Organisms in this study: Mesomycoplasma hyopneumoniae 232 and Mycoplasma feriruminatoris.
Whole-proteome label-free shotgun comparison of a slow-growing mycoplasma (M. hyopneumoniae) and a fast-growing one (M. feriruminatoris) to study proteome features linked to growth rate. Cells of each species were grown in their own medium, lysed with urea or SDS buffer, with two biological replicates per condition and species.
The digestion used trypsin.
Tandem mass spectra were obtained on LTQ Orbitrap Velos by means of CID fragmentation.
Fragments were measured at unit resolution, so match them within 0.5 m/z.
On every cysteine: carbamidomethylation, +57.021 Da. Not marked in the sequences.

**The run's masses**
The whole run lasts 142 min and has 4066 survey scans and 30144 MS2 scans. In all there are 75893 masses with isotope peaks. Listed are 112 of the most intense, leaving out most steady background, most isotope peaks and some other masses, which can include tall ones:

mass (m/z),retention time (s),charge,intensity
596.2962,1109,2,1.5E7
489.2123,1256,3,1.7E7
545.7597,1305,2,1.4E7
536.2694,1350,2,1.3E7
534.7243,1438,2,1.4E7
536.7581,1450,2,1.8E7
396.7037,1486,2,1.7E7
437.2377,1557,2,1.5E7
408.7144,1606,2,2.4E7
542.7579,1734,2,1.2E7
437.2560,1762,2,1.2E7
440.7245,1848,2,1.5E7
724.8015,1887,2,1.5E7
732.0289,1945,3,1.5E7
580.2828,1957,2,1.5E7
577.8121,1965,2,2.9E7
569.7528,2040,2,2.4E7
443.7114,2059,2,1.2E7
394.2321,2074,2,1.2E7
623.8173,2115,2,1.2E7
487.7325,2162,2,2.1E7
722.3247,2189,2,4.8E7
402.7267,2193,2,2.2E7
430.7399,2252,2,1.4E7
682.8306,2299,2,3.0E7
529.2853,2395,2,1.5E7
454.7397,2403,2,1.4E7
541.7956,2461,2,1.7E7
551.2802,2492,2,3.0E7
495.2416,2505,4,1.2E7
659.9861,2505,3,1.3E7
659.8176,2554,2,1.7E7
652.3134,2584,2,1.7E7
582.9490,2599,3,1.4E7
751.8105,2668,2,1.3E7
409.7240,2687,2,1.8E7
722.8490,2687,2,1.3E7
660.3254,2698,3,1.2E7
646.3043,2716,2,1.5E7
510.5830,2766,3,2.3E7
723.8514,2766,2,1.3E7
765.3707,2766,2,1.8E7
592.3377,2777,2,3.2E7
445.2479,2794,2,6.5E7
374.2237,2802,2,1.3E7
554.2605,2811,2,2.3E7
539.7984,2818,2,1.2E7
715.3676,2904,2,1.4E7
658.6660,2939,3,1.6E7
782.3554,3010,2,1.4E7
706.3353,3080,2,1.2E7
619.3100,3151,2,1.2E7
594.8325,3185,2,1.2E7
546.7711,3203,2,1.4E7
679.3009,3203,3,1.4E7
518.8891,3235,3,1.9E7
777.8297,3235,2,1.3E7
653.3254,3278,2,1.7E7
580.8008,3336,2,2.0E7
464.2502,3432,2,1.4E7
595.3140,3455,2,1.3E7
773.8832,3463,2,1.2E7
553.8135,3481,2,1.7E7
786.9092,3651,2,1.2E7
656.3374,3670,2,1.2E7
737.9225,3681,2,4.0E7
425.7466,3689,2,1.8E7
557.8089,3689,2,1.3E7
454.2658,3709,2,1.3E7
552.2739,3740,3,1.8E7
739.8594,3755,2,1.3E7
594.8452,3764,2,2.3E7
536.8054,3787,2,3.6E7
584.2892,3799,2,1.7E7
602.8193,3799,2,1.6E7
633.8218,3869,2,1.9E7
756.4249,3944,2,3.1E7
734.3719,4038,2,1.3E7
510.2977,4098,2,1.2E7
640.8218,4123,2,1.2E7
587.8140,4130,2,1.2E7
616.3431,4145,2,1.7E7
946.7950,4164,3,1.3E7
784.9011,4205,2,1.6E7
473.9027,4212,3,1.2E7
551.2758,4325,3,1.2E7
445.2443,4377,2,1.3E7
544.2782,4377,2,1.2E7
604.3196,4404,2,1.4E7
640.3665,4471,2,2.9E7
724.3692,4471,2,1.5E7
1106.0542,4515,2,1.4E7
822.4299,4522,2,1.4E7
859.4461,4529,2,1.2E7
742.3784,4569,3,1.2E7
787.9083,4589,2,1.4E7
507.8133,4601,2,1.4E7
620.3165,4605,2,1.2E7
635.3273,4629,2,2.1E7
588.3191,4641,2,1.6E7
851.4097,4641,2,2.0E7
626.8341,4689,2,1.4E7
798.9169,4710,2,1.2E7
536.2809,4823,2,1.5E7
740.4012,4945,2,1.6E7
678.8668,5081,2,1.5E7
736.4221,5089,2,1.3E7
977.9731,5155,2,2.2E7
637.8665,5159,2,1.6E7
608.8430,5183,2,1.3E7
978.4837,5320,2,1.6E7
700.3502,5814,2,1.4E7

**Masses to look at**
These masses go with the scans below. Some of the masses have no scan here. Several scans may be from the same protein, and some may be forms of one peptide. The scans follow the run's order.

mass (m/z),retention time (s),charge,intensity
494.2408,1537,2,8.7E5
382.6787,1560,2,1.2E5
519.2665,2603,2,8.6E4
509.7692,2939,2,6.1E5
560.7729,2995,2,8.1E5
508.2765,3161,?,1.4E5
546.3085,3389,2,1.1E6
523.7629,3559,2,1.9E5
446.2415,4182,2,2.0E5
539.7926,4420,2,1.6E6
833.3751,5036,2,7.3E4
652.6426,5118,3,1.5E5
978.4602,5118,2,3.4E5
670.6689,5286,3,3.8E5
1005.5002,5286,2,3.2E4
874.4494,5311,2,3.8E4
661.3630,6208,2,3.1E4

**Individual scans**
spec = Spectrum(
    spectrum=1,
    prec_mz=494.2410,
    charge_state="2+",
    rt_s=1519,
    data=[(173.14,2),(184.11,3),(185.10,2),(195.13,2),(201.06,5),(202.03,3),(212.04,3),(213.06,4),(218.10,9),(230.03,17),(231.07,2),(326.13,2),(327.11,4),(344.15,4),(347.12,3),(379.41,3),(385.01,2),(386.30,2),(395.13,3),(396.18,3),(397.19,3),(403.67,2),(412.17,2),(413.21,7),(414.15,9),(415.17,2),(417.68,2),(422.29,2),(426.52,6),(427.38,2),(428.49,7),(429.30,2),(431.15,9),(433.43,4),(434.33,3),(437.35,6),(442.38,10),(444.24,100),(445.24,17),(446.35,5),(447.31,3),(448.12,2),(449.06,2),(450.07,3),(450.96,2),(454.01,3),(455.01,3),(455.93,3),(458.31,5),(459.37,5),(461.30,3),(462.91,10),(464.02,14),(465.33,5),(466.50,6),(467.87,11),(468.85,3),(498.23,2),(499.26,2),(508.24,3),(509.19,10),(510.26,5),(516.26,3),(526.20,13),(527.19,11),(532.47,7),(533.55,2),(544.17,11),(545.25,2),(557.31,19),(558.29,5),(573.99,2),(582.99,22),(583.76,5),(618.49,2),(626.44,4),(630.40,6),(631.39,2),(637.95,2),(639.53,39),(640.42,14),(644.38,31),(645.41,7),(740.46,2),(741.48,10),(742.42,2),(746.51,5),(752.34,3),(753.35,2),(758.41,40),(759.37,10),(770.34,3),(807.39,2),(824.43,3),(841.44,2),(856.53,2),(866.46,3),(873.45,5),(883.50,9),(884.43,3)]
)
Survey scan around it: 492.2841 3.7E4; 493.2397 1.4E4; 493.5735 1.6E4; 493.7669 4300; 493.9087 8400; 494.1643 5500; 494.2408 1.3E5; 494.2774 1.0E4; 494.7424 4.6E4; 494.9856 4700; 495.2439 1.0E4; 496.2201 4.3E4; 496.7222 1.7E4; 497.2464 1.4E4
ID: NDNSLPEAK
ID confidence: near certain
From: P60-like lipoprotein (mhp364, Q600U0, Mesomycoplasma hyopneumoniae)
Fragment matches: 218.10 y2; 347.12 y3; 444.24 y4; 557.31 y5; 644.38 y6; 758.41 y7; 873.45 y8; 230.03 b2; 344.15 b3; 431.15 b4; 544.17 b5; 770.34 b7; 740.46 y7-H2O; 212.04 b2-H2O; 213.06 b2-NH3; 326.13 b3-H2O; 327.11 b3-NH3; 413.21 b4-H2O; 414.15 b4-NH3; 526.20 b5-H2O; 752.34 b7-H2O; 824.43 b8-NH3; 415.17 b4-NH3 iso1; 445.24 y4 iso1; 545.25 b5 iso1; 558.29 y5 iso1; 645.41 y6 iso1; 759.37 y7 iso1

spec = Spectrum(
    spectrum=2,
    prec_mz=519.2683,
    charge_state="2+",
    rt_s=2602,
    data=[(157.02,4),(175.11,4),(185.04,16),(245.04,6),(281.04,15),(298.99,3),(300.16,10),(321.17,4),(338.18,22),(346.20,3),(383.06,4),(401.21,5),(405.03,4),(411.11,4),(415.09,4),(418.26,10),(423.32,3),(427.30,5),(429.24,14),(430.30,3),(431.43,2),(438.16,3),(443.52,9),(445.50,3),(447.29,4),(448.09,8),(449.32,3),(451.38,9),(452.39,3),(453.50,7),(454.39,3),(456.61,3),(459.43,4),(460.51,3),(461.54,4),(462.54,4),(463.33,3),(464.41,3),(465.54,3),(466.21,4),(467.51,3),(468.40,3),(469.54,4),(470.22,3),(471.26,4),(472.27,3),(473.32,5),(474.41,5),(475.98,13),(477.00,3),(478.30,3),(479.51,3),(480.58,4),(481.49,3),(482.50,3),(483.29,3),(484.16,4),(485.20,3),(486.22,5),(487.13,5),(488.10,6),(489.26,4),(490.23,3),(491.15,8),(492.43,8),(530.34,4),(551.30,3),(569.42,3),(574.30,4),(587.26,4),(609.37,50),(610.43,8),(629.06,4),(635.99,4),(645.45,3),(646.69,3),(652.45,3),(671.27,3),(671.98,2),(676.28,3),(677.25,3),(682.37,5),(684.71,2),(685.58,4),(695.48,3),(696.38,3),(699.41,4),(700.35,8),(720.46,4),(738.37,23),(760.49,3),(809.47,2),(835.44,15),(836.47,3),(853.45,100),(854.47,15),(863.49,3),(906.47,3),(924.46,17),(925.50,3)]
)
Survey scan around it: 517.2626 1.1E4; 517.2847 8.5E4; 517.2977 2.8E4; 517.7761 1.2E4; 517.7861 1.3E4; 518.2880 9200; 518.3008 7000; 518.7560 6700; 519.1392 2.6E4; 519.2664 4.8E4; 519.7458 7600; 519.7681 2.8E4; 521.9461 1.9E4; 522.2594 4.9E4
ID: LADETGIYR
ID confidence: near certain
From: P60-like lipoprotein (mhp364, Q600U0, Mesomycoplasma hyopneumoniae)
Fragment matches: 175.11 y1; 338.18 y2; 451.38 y3; 609.37 y5; 738.37 y6; 853.45 y7; 924.46 y8; 185.04 b2; 300.16 b3; 429.24 b4; 530.34 b5; 587.26 b6; 700.35 b7; 863.49 b8; 321.17 y2-NH3; 418.26 y7-H2O++; 906.47 y8-H2O; 682.37 b7-H2O; 835.44 y7-H2O or a8; 430.30 b4 iso1; 452.39 y3 iso1; 610.43 y5 iso1; 854.47 y7 iso1; 925.50 y8 iso1

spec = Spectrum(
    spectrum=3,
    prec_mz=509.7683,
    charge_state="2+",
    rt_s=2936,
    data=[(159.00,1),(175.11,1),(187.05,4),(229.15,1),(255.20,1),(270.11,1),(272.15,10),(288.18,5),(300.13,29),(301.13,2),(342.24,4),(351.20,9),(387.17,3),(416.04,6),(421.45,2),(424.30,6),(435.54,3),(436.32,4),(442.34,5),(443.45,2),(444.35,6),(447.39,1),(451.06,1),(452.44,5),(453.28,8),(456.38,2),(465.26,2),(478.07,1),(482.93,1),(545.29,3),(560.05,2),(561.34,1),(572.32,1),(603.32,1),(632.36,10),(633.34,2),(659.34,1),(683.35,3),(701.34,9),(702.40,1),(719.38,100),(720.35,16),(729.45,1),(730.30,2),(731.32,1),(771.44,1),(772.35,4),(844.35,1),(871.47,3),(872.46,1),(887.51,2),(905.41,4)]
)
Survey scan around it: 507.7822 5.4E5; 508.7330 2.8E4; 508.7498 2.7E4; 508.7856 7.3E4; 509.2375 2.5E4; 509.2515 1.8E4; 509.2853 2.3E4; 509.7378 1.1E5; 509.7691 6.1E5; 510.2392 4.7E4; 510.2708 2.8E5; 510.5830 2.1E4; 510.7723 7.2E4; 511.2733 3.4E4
ID: IWSSEQIR
ID confidence: near certain
From: P60-like lipoprotein (mhp364, Q600U0, Mesomycoplasma hyopneumoniae)
Fragment matches: 175.11 y1; 288.18 y2; 545.29 y4; 632.36 y5; 719.38 y6; 905.41 y7; 453.28 y7++; 300.13 b2; 387.17 b3; 701.34 y6-H2O; 351.20 y6-H2O++; 887.51 y7-H2O; 272.15 a2; 633.34 y5 iso1; 720.35 y6 iso1

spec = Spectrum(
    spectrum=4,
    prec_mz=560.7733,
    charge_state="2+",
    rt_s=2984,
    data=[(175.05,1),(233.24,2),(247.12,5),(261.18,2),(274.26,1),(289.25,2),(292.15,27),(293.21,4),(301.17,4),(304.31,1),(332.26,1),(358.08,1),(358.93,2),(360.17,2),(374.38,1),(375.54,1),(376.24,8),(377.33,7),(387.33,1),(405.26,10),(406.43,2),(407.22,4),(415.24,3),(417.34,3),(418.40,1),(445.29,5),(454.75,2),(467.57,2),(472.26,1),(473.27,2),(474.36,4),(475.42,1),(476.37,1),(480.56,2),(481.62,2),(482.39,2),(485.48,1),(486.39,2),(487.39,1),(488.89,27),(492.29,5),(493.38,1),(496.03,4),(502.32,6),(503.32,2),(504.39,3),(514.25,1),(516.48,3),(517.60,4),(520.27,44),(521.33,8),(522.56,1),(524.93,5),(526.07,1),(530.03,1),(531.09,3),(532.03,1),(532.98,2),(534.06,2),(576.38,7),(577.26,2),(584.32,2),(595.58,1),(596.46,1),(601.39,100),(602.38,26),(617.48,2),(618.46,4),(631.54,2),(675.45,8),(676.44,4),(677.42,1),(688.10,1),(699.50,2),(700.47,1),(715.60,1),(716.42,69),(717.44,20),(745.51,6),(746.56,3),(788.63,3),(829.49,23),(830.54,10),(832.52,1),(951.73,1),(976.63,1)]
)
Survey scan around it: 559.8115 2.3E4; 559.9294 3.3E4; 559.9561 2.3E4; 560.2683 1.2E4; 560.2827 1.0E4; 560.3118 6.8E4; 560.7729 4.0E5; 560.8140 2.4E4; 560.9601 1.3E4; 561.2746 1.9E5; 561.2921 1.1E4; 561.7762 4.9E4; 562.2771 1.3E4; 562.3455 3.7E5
ID: SGFLDPQSNR
ID confidence: near certain
From: P60-like lipoprotein (mhp364, Q600U0, Mesomycoplasma hyopneumoniae)
Fragment matches: 376.24 y3; 504.39 y4; 601.39 y5; 301.17 y5++; 716.42 y6; 358.93 y6++; 829.49 y7; 415.24 y7++; 488.89 y8++; 292.15 b3; 405.26 b4; 520.27 b5; 617.48 b6; 745.51 b7; 502.32 b5-H2O; 492.29 a5; 406.43 b4 iso1; 503.32 b5-H2O iso1; 521.33 b5 iso1; 602.38 y5 iso1; 717.44 y6 iso1; 746.56 b7 iso1; 830.54 y7 iso1

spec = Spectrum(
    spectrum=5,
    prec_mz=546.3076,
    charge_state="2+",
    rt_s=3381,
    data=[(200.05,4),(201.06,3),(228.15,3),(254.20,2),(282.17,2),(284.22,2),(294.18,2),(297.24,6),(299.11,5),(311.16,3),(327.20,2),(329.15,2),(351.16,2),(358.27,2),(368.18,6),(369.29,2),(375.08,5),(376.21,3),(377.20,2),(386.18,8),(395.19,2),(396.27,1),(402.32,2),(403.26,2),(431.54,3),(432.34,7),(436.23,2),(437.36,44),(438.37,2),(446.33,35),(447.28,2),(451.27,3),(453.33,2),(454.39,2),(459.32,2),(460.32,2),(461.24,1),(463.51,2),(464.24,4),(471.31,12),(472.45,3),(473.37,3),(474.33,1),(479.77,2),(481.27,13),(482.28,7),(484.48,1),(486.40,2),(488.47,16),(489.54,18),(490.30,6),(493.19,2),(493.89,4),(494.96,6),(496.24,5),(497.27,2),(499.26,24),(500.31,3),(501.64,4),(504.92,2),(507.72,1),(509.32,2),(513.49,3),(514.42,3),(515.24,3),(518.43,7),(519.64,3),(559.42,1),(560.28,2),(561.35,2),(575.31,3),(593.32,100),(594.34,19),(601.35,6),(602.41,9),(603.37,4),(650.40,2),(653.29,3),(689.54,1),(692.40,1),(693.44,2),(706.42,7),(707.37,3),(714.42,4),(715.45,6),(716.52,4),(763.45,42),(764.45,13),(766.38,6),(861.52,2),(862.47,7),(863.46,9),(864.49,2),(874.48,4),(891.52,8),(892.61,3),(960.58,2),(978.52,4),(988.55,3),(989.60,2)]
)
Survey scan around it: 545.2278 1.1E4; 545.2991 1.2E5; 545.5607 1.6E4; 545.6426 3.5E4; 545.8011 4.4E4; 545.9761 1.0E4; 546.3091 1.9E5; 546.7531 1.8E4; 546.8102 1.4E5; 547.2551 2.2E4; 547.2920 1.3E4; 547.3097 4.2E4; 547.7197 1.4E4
ID: LSQGIPTTFK
ID confidence: near certain
From: P60-like lipoprotein (mhp364, Q600U0, Mesomycoplasma hyopneumoniae)
Fragment matches: 395.19 y3; 496.24 y4; 593.32 y5; 706.42 y6; 763.45 y7; 891.52 y8; 446.33 y8++; 978.52 y9; 329.15 b3; 386.18 b4; 499.26 b5; 575.31 y5-H2O; 874.48 y8-NH3; 437.36 y8-H2O++; 311.16 b3-H2O; 368.18 b4-H2O; 481.27 b5-H2O; 471.31 a5; 369.29 b4-H2O iso1; 497.27 y4 iso1; 500.31 b5 iso1; 594.34 y5 iso1; 707.37 y6 iso1; 764.45 y7 iso1; 892.61 y8 iso1

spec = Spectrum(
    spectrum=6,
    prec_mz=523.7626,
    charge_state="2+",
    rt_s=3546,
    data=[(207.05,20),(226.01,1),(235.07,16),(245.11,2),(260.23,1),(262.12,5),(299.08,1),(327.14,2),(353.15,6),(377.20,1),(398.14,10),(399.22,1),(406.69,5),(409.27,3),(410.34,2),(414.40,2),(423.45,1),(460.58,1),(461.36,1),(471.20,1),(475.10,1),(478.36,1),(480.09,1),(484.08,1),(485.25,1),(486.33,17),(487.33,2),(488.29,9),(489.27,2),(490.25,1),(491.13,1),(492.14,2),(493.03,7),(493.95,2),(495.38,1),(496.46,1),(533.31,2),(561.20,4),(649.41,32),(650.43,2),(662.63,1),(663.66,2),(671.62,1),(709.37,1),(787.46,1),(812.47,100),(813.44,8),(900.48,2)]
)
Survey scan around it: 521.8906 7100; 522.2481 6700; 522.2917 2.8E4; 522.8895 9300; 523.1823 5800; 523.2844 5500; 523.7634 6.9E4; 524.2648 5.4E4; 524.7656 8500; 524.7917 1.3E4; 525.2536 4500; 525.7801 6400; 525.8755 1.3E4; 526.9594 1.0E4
ID: AYYYPEIK
ID confidence: near certain
From: P60-like lipoprotein (mhp364, Q600U0, Mesomycoplasma hyopneumoniae)
Fragment matches: 486.33 y4; 649.41 y5; 812.47 y6; 406.69 y6++; 488.29 y7++; 235.07 b2; 398.14 b3; 561.20 b4; 207.05 a2; 533.31 a4; 399.22 b3 iso1; 487.33 y4 iso1; 650.43 y5 iso1; 813.44 y6 iso1

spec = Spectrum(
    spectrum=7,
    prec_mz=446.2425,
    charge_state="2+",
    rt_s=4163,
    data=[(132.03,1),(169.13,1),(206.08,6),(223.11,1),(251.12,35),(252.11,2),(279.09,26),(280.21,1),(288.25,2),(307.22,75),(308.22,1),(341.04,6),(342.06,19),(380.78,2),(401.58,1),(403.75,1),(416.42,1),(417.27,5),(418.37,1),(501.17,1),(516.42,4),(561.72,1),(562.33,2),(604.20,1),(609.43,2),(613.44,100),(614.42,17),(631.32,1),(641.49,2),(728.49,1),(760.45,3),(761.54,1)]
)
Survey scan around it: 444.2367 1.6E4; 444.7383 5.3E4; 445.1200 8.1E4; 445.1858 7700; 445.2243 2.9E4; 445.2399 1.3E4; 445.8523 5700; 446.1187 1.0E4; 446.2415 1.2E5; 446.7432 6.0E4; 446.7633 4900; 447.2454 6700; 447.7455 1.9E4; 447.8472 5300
ID: MFPVELR
ID confidence: near certain
From: P60-like lipoprotein (mhp364, Q600U0, Mesomycoplasma hyopneumoniae)
Fragment matches: 288.25 y2; 417.27 y3; 516.42 y4; 613.44 y5; 307.22 y5++; 760.45 y6; 380.78 y6++; 279.09 b2; 251.12 a2; 418.37 y3 iso1; 614.42 y5 iso1; 761.54 y6 iso1

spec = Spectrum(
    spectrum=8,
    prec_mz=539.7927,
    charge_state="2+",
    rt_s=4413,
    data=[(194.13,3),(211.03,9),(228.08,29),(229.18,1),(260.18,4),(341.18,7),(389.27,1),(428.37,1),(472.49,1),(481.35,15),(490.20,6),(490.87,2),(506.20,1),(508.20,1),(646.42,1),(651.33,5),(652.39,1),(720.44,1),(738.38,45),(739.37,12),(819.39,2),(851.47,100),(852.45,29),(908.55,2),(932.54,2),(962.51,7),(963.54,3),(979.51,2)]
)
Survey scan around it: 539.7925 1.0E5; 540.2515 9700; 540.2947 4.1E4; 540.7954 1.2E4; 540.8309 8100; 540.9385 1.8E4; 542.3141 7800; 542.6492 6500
ID: VQISDFEIK
ID confidence: near certain
From: P60-like lipoprotein (mhp364, Q600U0, Mesomycoplasma hyopneumoniae)
Fragment matches: 260.18 y2; 389.27 y3; 651.33 y5; 738.38 y6; 851.47 y7; 490.20 y8++; 228.08 b2; 341.18 b3; 819.39 b7; 932.54 b8; 962.51 y8-NH3; 481.35 y8-H2O++; 211.03 b2-NH3; 652.39 y5 iso1; 739.37 y6 iso1; 852.45 y7 iso1; 963.54 y8-NH3 iso1

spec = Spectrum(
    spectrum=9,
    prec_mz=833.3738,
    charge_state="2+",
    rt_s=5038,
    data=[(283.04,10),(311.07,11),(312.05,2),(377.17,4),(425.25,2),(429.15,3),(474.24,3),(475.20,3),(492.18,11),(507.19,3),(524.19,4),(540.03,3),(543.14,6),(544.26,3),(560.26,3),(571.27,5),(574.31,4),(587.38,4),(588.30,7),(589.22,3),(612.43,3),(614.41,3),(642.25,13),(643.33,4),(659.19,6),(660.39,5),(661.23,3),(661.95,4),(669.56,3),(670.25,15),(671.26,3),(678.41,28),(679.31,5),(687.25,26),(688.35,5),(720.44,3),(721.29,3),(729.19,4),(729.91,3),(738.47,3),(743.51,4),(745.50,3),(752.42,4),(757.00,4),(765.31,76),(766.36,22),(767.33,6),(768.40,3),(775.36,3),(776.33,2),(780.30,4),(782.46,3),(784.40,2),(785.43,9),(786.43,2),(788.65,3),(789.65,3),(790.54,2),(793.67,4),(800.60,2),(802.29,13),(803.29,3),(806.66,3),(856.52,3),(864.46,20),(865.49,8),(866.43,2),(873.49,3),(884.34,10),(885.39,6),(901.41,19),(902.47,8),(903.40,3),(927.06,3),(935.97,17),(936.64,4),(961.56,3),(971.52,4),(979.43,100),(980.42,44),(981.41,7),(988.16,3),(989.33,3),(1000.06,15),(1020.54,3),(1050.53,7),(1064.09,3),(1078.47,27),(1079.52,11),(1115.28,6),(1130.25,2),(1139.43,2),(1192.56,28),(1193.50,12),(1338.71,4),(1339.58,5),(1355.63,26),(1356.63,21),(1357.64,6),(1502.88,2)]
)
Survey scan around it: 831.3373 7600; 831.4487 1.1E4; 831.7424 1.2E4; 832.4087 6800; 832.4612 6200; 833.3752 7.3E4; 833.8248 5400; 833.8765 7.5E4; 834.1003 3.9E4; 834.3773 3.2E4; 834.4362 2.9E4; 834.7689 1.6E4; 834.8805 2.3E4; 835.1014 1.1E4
ID: YFYNVDVSWDETK
ID confidence: near certain
From: P60-like lipoprotein (mhp364, Q600U0, Mesomycoplasma hyopneumoniae)
Fragment matches: 377.17 y3; 492.18 y4; 765.31 y6; 864.46 y7; 979.43 y8; 1078.47 y9; 1192.56 y10; 1355.63 y11; 311.07 b2; 588.30 b4; 687.25 b5; 802.29 b6; 901.41 b7; 571.27 b4-NH3; 670.25 b5-NH3; 784.40 b6-H2O; 785.43 b6-NH3; 884.34 b7-NH3; 283.04 a2; 560.26 a4; 678.41 y5 or y11++; 589.22 b4 iso1; 671.26 b5-NH3 iso1; 688.35 b5 iso1; 766.36 y6 iso1; 786.43 b6-NH3 iso1; 803.29 b6 iso1; 865.49 y7 iso1; 885.39 b7-NH3 iso1; 902.47 b7 iso1; 980.42 y8 iso1; 1079.52 y9 iso1; 1193.50 y10 iso1; 1356.63 y11 iso1

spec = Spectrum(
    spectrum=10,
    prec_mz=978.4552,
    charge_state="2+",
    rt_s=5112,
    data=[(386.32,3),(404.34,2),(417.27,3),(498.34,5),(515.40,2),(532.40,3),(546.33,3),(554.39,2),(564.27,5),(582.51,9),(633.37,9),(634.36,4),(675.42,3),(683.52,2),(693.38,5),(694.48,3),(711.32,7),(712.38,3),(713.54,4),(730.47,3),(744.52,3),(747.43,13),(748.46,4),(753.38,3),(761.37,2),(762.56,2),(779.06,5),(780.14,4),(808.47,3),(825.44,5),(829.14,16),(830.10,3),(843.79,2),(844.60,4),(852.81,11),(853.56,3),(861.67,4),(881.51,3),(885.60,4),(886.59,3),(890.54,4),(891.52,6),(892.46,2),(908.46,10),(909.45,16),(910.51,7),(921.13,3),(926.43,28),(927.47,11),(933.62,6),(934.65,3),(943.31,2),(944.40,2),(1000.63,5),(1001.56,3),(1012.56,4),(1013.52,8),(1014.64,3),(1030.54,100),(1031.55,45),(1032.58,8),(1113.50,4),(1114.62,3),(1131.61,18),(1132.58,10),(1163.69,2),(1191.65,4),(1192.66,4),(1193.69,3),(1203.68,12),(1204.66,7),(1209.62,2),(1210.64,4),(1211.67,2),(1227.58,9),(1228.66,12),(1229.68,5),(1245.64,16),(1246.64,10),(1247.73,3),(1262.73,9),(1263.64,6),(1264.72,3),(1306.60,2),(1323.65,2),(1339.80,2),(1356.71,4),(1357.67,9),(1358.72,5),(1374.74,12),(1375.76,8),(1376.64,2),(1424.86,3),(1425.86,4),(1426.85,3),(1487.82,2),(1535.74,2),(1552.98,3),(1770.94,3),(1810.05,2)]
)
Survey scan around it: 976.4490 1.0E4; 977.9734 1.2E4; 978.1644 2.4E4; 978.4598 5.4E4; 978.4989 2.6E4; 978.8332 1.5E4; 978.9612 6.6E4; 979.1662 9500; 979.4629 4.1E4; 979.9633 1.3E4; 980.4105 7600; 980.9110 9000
ID: AYFSLENTPWNTQEQK
ID confidence: very likely
From: P60-like lipoprotein (mhp364, Q600U0, Mesomycoplasma hyopneumoniae)
Fragment matches: 404.34 y3; 532.40 y4; 633.37 y5; 747.43 y6; 933.62 y7; 1030.54 y8; 1131.61 y9; 1245.64 y10; 1374.74 y11; 1487.82 y12; 744.52 y12++; 582.51 b5; 711.32 b6; 825.44 b7; 926.43 b8; 1209.62 b10; 1323.65 b11; 386.32 y3-H2O; 730.47 y6-NH3; 1012.56 y8-H2O; 1013.52 y8-NH3; 1113.50 y9-H2O; 1227.58 y10-H2O; 1228.66 y10-NH3; 1356.71 y11-H2O; 1357.67 y11-NH3; 564.27 b5-H2O; 693.38 b6-H2O; 808.47 b7-NH3; 908.46 b8-H2O; 909.45 b8-NH3; 1191.65 b10-H2O; 1192.66 b10-NH3; 1306.60 b11-NH3; 1535.74 b13-NH3; 554.39 a5; 634.36 y5 iso1; 694.48 b6-H2O iso1; 712.38 b6 iso1; 748.46 y6 iso1; 910.51 b8-NH3 iso1; 927.47 b8 iso1; 934.65 y7 iso1; 1014.64 y8-NH3 iso1; 1031.55 y8 iso1; 1132.58 y9 iso1; 1193.69 b10-NH3 iso1; 1229.68 y10-NH3 iso1; 1246.64 y10 iso1; 1358.72 y11-NH3 iso1; 1375.76 y11 iso1

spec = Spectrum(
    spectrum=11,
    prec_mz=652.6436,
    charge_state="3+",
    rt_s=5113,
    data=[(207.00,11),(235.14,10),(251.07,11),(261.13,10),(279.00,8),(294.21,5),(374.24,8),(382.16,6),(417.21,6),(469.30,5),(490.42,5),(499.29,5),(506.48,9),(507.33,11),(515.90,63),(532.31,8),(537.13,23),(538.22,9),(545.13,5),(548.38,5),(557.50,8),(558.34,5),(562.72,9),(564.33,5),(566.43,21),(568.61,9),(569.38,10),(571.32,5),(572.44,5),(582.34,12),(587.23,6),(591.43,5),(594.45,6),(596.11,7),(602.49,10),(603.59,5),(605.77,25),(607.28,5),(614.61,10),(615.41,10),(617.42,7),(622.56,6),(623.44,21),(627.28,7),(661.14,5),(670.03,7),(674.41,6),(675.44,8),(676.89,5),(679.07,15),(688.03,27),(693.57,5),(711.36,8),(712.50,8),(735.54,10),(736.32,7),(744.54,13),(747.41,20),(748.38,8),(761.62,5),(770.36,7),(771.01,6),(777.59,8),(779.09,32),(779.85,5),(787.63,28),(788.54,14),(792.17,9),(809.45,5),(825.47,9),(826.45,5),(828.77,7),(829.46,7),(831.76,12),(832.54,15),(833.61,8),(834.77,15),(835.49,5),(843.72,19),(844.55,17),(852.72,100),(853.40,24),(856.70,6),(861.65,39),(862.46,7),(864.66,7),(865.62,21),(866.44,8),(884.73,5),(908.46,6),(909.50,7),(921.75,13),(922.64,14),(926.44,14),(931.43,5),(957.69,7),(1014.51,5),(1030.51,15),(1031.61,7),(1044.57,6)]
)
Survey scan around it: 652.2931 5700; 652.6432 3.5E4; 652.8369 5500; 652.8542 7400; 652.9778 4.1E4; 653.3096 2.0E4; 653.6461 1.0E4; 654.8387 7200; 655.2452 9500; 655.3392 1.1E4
Same neutral mass as scan 10, in a different charge state and at about the same time. Shared peaks include scan 10's b5, b6, b7, b8, y4, y6, y8 and y12++.
ID: AYFSLENTPWNTQEQK
ID confidence: near certain
From: P60-like lipoprotein (mhp364, Q600U0, Mesomycoplasma hyopneumoniae)
Fragment matches: 532.31 y4; 747.41 y6; 374.24 y6++; 1030.51 y8; 515.90 y8++; 566.43 y9++; 623.44 y10++; 688.03 y11++; 744.54 y12++; 861.65 y14++; 235.14 b2; 382.16 b3; 469.30 b4; 582.34 b5; 711.36 b6; 825.47 b7; 926.44 b8; 605.77 b10++; 779.09 y13-H2O++; 564.33 b5-H2O; 832.54 b14-H2O++; 748.38 y6 iso1; 826.45 b7 iso1; 1031.61 y8 iso1

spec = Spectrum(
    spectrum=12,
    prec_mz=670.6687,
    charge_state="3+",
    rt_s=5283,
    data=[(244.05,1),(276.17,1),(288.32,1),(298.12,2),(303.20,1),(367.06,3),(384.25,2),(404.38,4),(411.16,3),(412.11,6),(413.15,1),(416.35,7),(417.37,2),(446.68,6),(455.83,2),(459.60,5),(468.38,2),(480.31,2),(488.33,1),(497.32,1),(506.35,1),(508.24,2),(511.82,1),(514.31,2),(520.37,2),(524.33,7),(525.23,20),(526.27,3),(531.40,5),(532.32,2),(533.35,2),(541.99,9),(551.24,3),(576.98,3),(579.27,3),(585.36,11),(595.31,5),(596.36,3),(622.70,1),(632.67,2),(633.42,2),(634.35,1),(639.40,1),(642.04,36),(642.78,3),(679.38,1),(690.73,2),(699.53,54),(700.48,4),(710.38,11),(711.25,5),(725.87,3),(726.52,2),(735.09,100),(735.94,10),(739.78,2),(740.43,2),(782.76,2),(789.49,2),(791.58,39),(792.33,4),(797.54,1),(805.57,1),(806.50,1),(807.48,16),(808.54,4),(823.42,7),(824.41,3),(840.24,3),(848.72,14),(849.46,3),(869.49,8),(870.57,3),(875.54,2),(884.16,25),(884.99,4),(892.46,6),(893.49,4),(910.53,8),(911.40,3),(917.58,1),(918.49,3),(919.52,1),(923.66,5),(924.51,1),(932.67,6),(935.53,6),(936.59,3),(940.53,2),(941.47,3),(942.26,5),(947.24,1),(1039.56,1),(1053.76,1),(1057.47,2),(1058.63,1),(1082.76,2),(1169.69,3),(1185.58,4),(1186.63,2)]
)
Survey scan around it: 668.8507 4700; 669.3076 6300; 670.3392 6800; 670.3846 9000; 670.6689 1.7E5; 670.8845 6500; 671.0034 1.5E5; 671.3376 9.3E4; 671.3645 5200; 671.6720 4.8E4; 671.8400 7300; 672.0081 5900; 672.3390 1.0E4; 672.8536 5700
ID: QDANLADLSFQFEDLRK
ID confidence: near certain
From: P60-like lipoprotein (mhp364, Q600U0, Mesomycoplasma hyopneumoniae)
Fragment matches: 416.35 y3; 531.40 y4; 807.48 y6; 935.53 y7; 541.99 y8++; 1169.69 y9; 642.04 y10++; 699.53 y11++; 735.09 y12++; 791.58 y13++; 848.72 y14++; 884.16 y15++; 941.47 y16++; 411.16 b4-H2O; 524.33 b5-H2O; 525.23 b5-NH3; 595.31 b6-H2O; 710.38 b7-H2O; 910.53 b9-H2O; 585.36 y9++ or a6; 417.37 y3 iso1; 526.27 b5-NH3 iso1; 808.54 y6 iso1; 911.40 b9-H2O iso1; 936.59 y7 iso1

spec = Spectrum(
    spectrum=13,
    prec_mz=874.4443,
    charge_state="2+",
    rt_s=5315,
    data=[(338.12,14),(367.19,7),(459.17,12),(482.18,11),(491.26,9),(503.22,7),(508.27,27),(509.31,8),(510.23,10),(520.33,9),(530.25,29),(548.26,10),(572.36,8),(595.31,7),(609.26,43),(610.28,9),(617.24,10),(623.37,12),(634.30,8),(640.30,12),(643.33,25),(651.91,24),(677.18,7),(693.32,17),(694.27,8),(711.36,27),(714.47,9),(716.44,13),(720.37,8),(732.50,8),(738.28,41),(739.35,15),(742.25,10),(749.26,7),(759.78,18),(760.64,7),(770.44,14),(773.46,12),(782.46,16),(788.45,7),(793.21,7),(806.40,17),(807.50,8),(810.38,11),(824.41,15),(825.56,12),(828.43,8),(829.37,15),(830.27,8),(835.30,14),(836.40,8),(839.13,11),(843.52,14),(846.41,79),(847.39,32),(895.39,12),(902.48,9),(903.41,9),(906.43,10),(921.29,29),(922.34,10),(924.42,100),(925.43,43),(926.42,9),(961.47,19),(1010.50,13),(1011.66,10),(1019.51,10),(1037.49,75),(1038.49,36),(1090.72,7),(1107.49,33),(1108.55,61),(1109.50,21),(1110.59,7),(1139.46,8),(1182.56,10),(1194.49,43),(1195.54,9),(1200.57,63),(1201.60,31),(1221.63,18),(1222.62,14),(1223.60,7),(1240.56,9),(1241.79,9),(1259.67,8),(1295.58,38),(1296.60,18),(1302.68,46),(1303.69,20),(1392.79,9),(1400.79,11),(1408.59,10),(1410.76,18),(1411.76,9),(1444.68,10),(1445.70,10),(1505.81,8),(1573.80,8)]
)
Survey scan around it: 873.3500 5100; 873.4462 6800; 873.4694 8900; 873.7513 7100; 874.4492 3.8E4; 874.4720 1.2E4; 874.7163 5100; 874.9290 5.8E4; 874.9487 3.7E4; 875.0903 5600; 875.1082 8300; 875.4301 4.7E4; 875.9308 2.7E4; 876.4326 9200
Compared with scan 2, the neutral mass is about 710.35 Da heavier. Shared peaks include scan 2's y2, y5, y6 and y8. Shifted by that mass: scan 2's b2 to 895.39 (b8 here), b3 to 1010.50 (b9 here), b4 to 1139.46 (b10 here), b5 to 1240.56 (b11 here), b7 to 1410.76 (b13 here).
ID: LAYSLYLADETGIYR
ID confidence: very likely
From: P60-like lipoprotein (mhp364, Q600U0, Mesomycoplasma hyopneumoniae)
Fragment matches: 338.12 y2; 508.27 y4; 609.26 y5; 738.28 y6; 924.42 y8; 1037.49 y9; 1200.57 y10; 1400.79 y12; 782.46 y13++; 548.26 b5; 711.36 b6; 824.41 b7; 895.39 b8; 1010.50 b9; 1139.46 b10; 1240.56 b11; 1410.76 b13; 1573.80 b14; 491.26 y4-NH3; 720.37 y6-H2O; 906.43 y8-H2O; 1019.51 y9-H2O; 1182.56 y10-H2O; 530.25 b5-H2O; 693.32 b6-H2O; 806.40 b7-H2O; 520.33 a5; 509.31 y4 iso1; 610.28 y5 iso1; 694.27 b6-H2O iso1; 739.35 y6 iso1; 807.50 b7-H2O iso1; 925.43 y8 iso1; 1011.66 b9 iso1; 1038.49 y9 iso1; 1201.60 y10 iso1; 1411.76 b13 iso1

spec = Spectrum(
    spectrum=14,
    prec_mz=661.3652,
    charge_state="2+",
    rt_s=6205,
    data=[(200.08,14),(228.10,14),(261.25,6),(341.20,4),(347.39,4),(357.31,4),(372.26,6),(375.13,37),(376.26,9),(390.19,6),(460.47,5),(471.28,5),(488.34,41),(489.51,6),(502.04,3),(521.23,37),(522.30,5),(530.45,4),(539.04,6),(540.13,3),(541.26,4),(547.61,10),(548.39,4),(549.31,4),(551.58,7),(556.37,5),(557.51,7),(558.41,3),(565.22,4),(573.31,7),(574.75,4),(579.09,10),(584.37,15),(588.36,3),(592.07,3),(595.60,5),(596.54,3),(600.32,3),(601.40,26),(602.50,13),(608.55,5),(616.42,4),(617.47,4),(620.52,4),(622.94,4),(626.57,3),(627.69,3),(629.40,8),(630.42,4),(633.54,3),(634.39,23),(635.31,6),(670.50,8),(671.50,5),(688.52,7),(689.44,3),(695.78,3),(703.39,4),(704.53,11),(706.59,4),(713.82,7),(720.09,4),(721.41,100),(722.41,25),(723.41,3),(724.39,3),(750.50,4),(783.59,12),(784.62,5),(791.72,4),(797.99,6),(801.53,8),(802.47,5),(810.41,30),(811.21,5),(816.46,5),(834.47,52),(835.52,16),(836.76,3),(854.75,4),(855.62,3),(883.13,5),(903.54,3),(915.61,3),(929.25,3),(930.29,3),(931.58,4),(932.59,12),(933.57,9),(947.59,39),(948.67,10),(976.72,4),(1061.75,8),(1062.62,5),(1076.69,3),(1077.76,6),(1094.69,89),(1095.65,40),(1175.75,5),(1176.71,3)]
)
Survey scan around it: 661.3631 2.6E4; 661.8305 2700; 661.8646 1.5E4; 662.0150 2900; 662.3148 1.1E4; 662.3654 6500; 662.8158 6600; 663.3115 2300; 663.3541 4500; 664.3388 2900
ID: NIFLISLMENK
ID confidence: near certain
From: Uncharacterized protein (MHP7448_0463, Q4A7Q9, Mesomycoplasma hyopneumoniae)
Fragment matches: 261.25 y2; 390.19 y3; 521.23 y4; 634.39 y5; 721.41 y6; 834.47 y7; 947.59 y8; 1094.69 y9; 228.10 b2; 375.13 b3; 488.34 b4; 601.40 b5; 688.52 b6; 801.53 b7; 932.59 b8; 1061.75 b9; 1175.75 b10; 372.26 y3-H2O; 616.42 y5-H2O; 703.39 y6-H2O; 816.46 y7-H2O; 1076.69 y9-H2O; 357.31 b3-H2O; 471.28 b4-NH3; 584.37 b5-NH3; 670.50 b6-H2O; 783.59 b7-H2O; 915.61 b8-NH3; 200.08 a2; 376.26 b3 iso1; 489.51 b4 iso1; 522.30 y4 iso1; 602.50 b5 iso1; 635.31 y5 iso1; 689.44 b6 iso1; 722.41 y6 iso1; 784.62 b7-H2O iso1; 835.52 y7 iso1; 933.57 b8 iso1; 948.67 y8 iso1; 1062.62 b9 iso1; 1095.65 y9 iso1; 1176.71 b10 iso1

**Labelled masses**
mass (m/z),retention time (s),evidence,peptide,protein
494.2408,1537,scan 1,NDNSLPEAK,mhp364
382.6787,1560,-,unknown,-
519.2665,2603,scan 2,LADETGIYR,mhp364
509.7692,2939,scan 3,IWSSEQIR,mhp364
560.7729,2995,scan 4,SGFLDPQSNR,mhp364
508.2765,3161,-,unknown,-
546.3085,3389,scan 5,LSQGIPTTFK,mhp364
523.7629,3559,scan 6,AYYYPEIK,mhp364
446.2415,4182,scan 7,MFPVELR,mhp364
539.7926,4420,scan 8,VQISDFEIK,mhp364
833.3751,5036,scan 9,YFYNVDVSWDETK,mhp364
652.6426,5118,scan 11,AYFSLENTPWNTQEQK,mhp364
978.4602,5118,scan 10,AYFSLENTPWNTQEQK,mhp364
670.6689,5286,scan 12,QDANLADLSFQFEDLRK,mhp364
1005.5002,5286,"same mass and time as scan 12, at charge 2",QDANLADLSFQFEDLRK,mhp364
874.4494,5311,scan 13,LAYSLYLADETGIYR,mhp364
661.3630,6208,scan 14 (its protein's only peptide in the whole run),NIFLISLMENK,Uncharacterized protein (Q4A7Q9) (rests on one peptide)

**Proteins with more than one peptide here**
- Scans 1, 2, 3, 4, 5, 6, 7, 8, 9, 10, 11, 12 and 13: 12 peptides of P60-like lipoprotein (mhp364, Q600U0, Mesomycoplasma hyopneumoniae). These scans cover residues 294-310, 316-333, 343-349, 361-378, 410-430, 439-448, 477-492 and 495-509 of its 532 residues.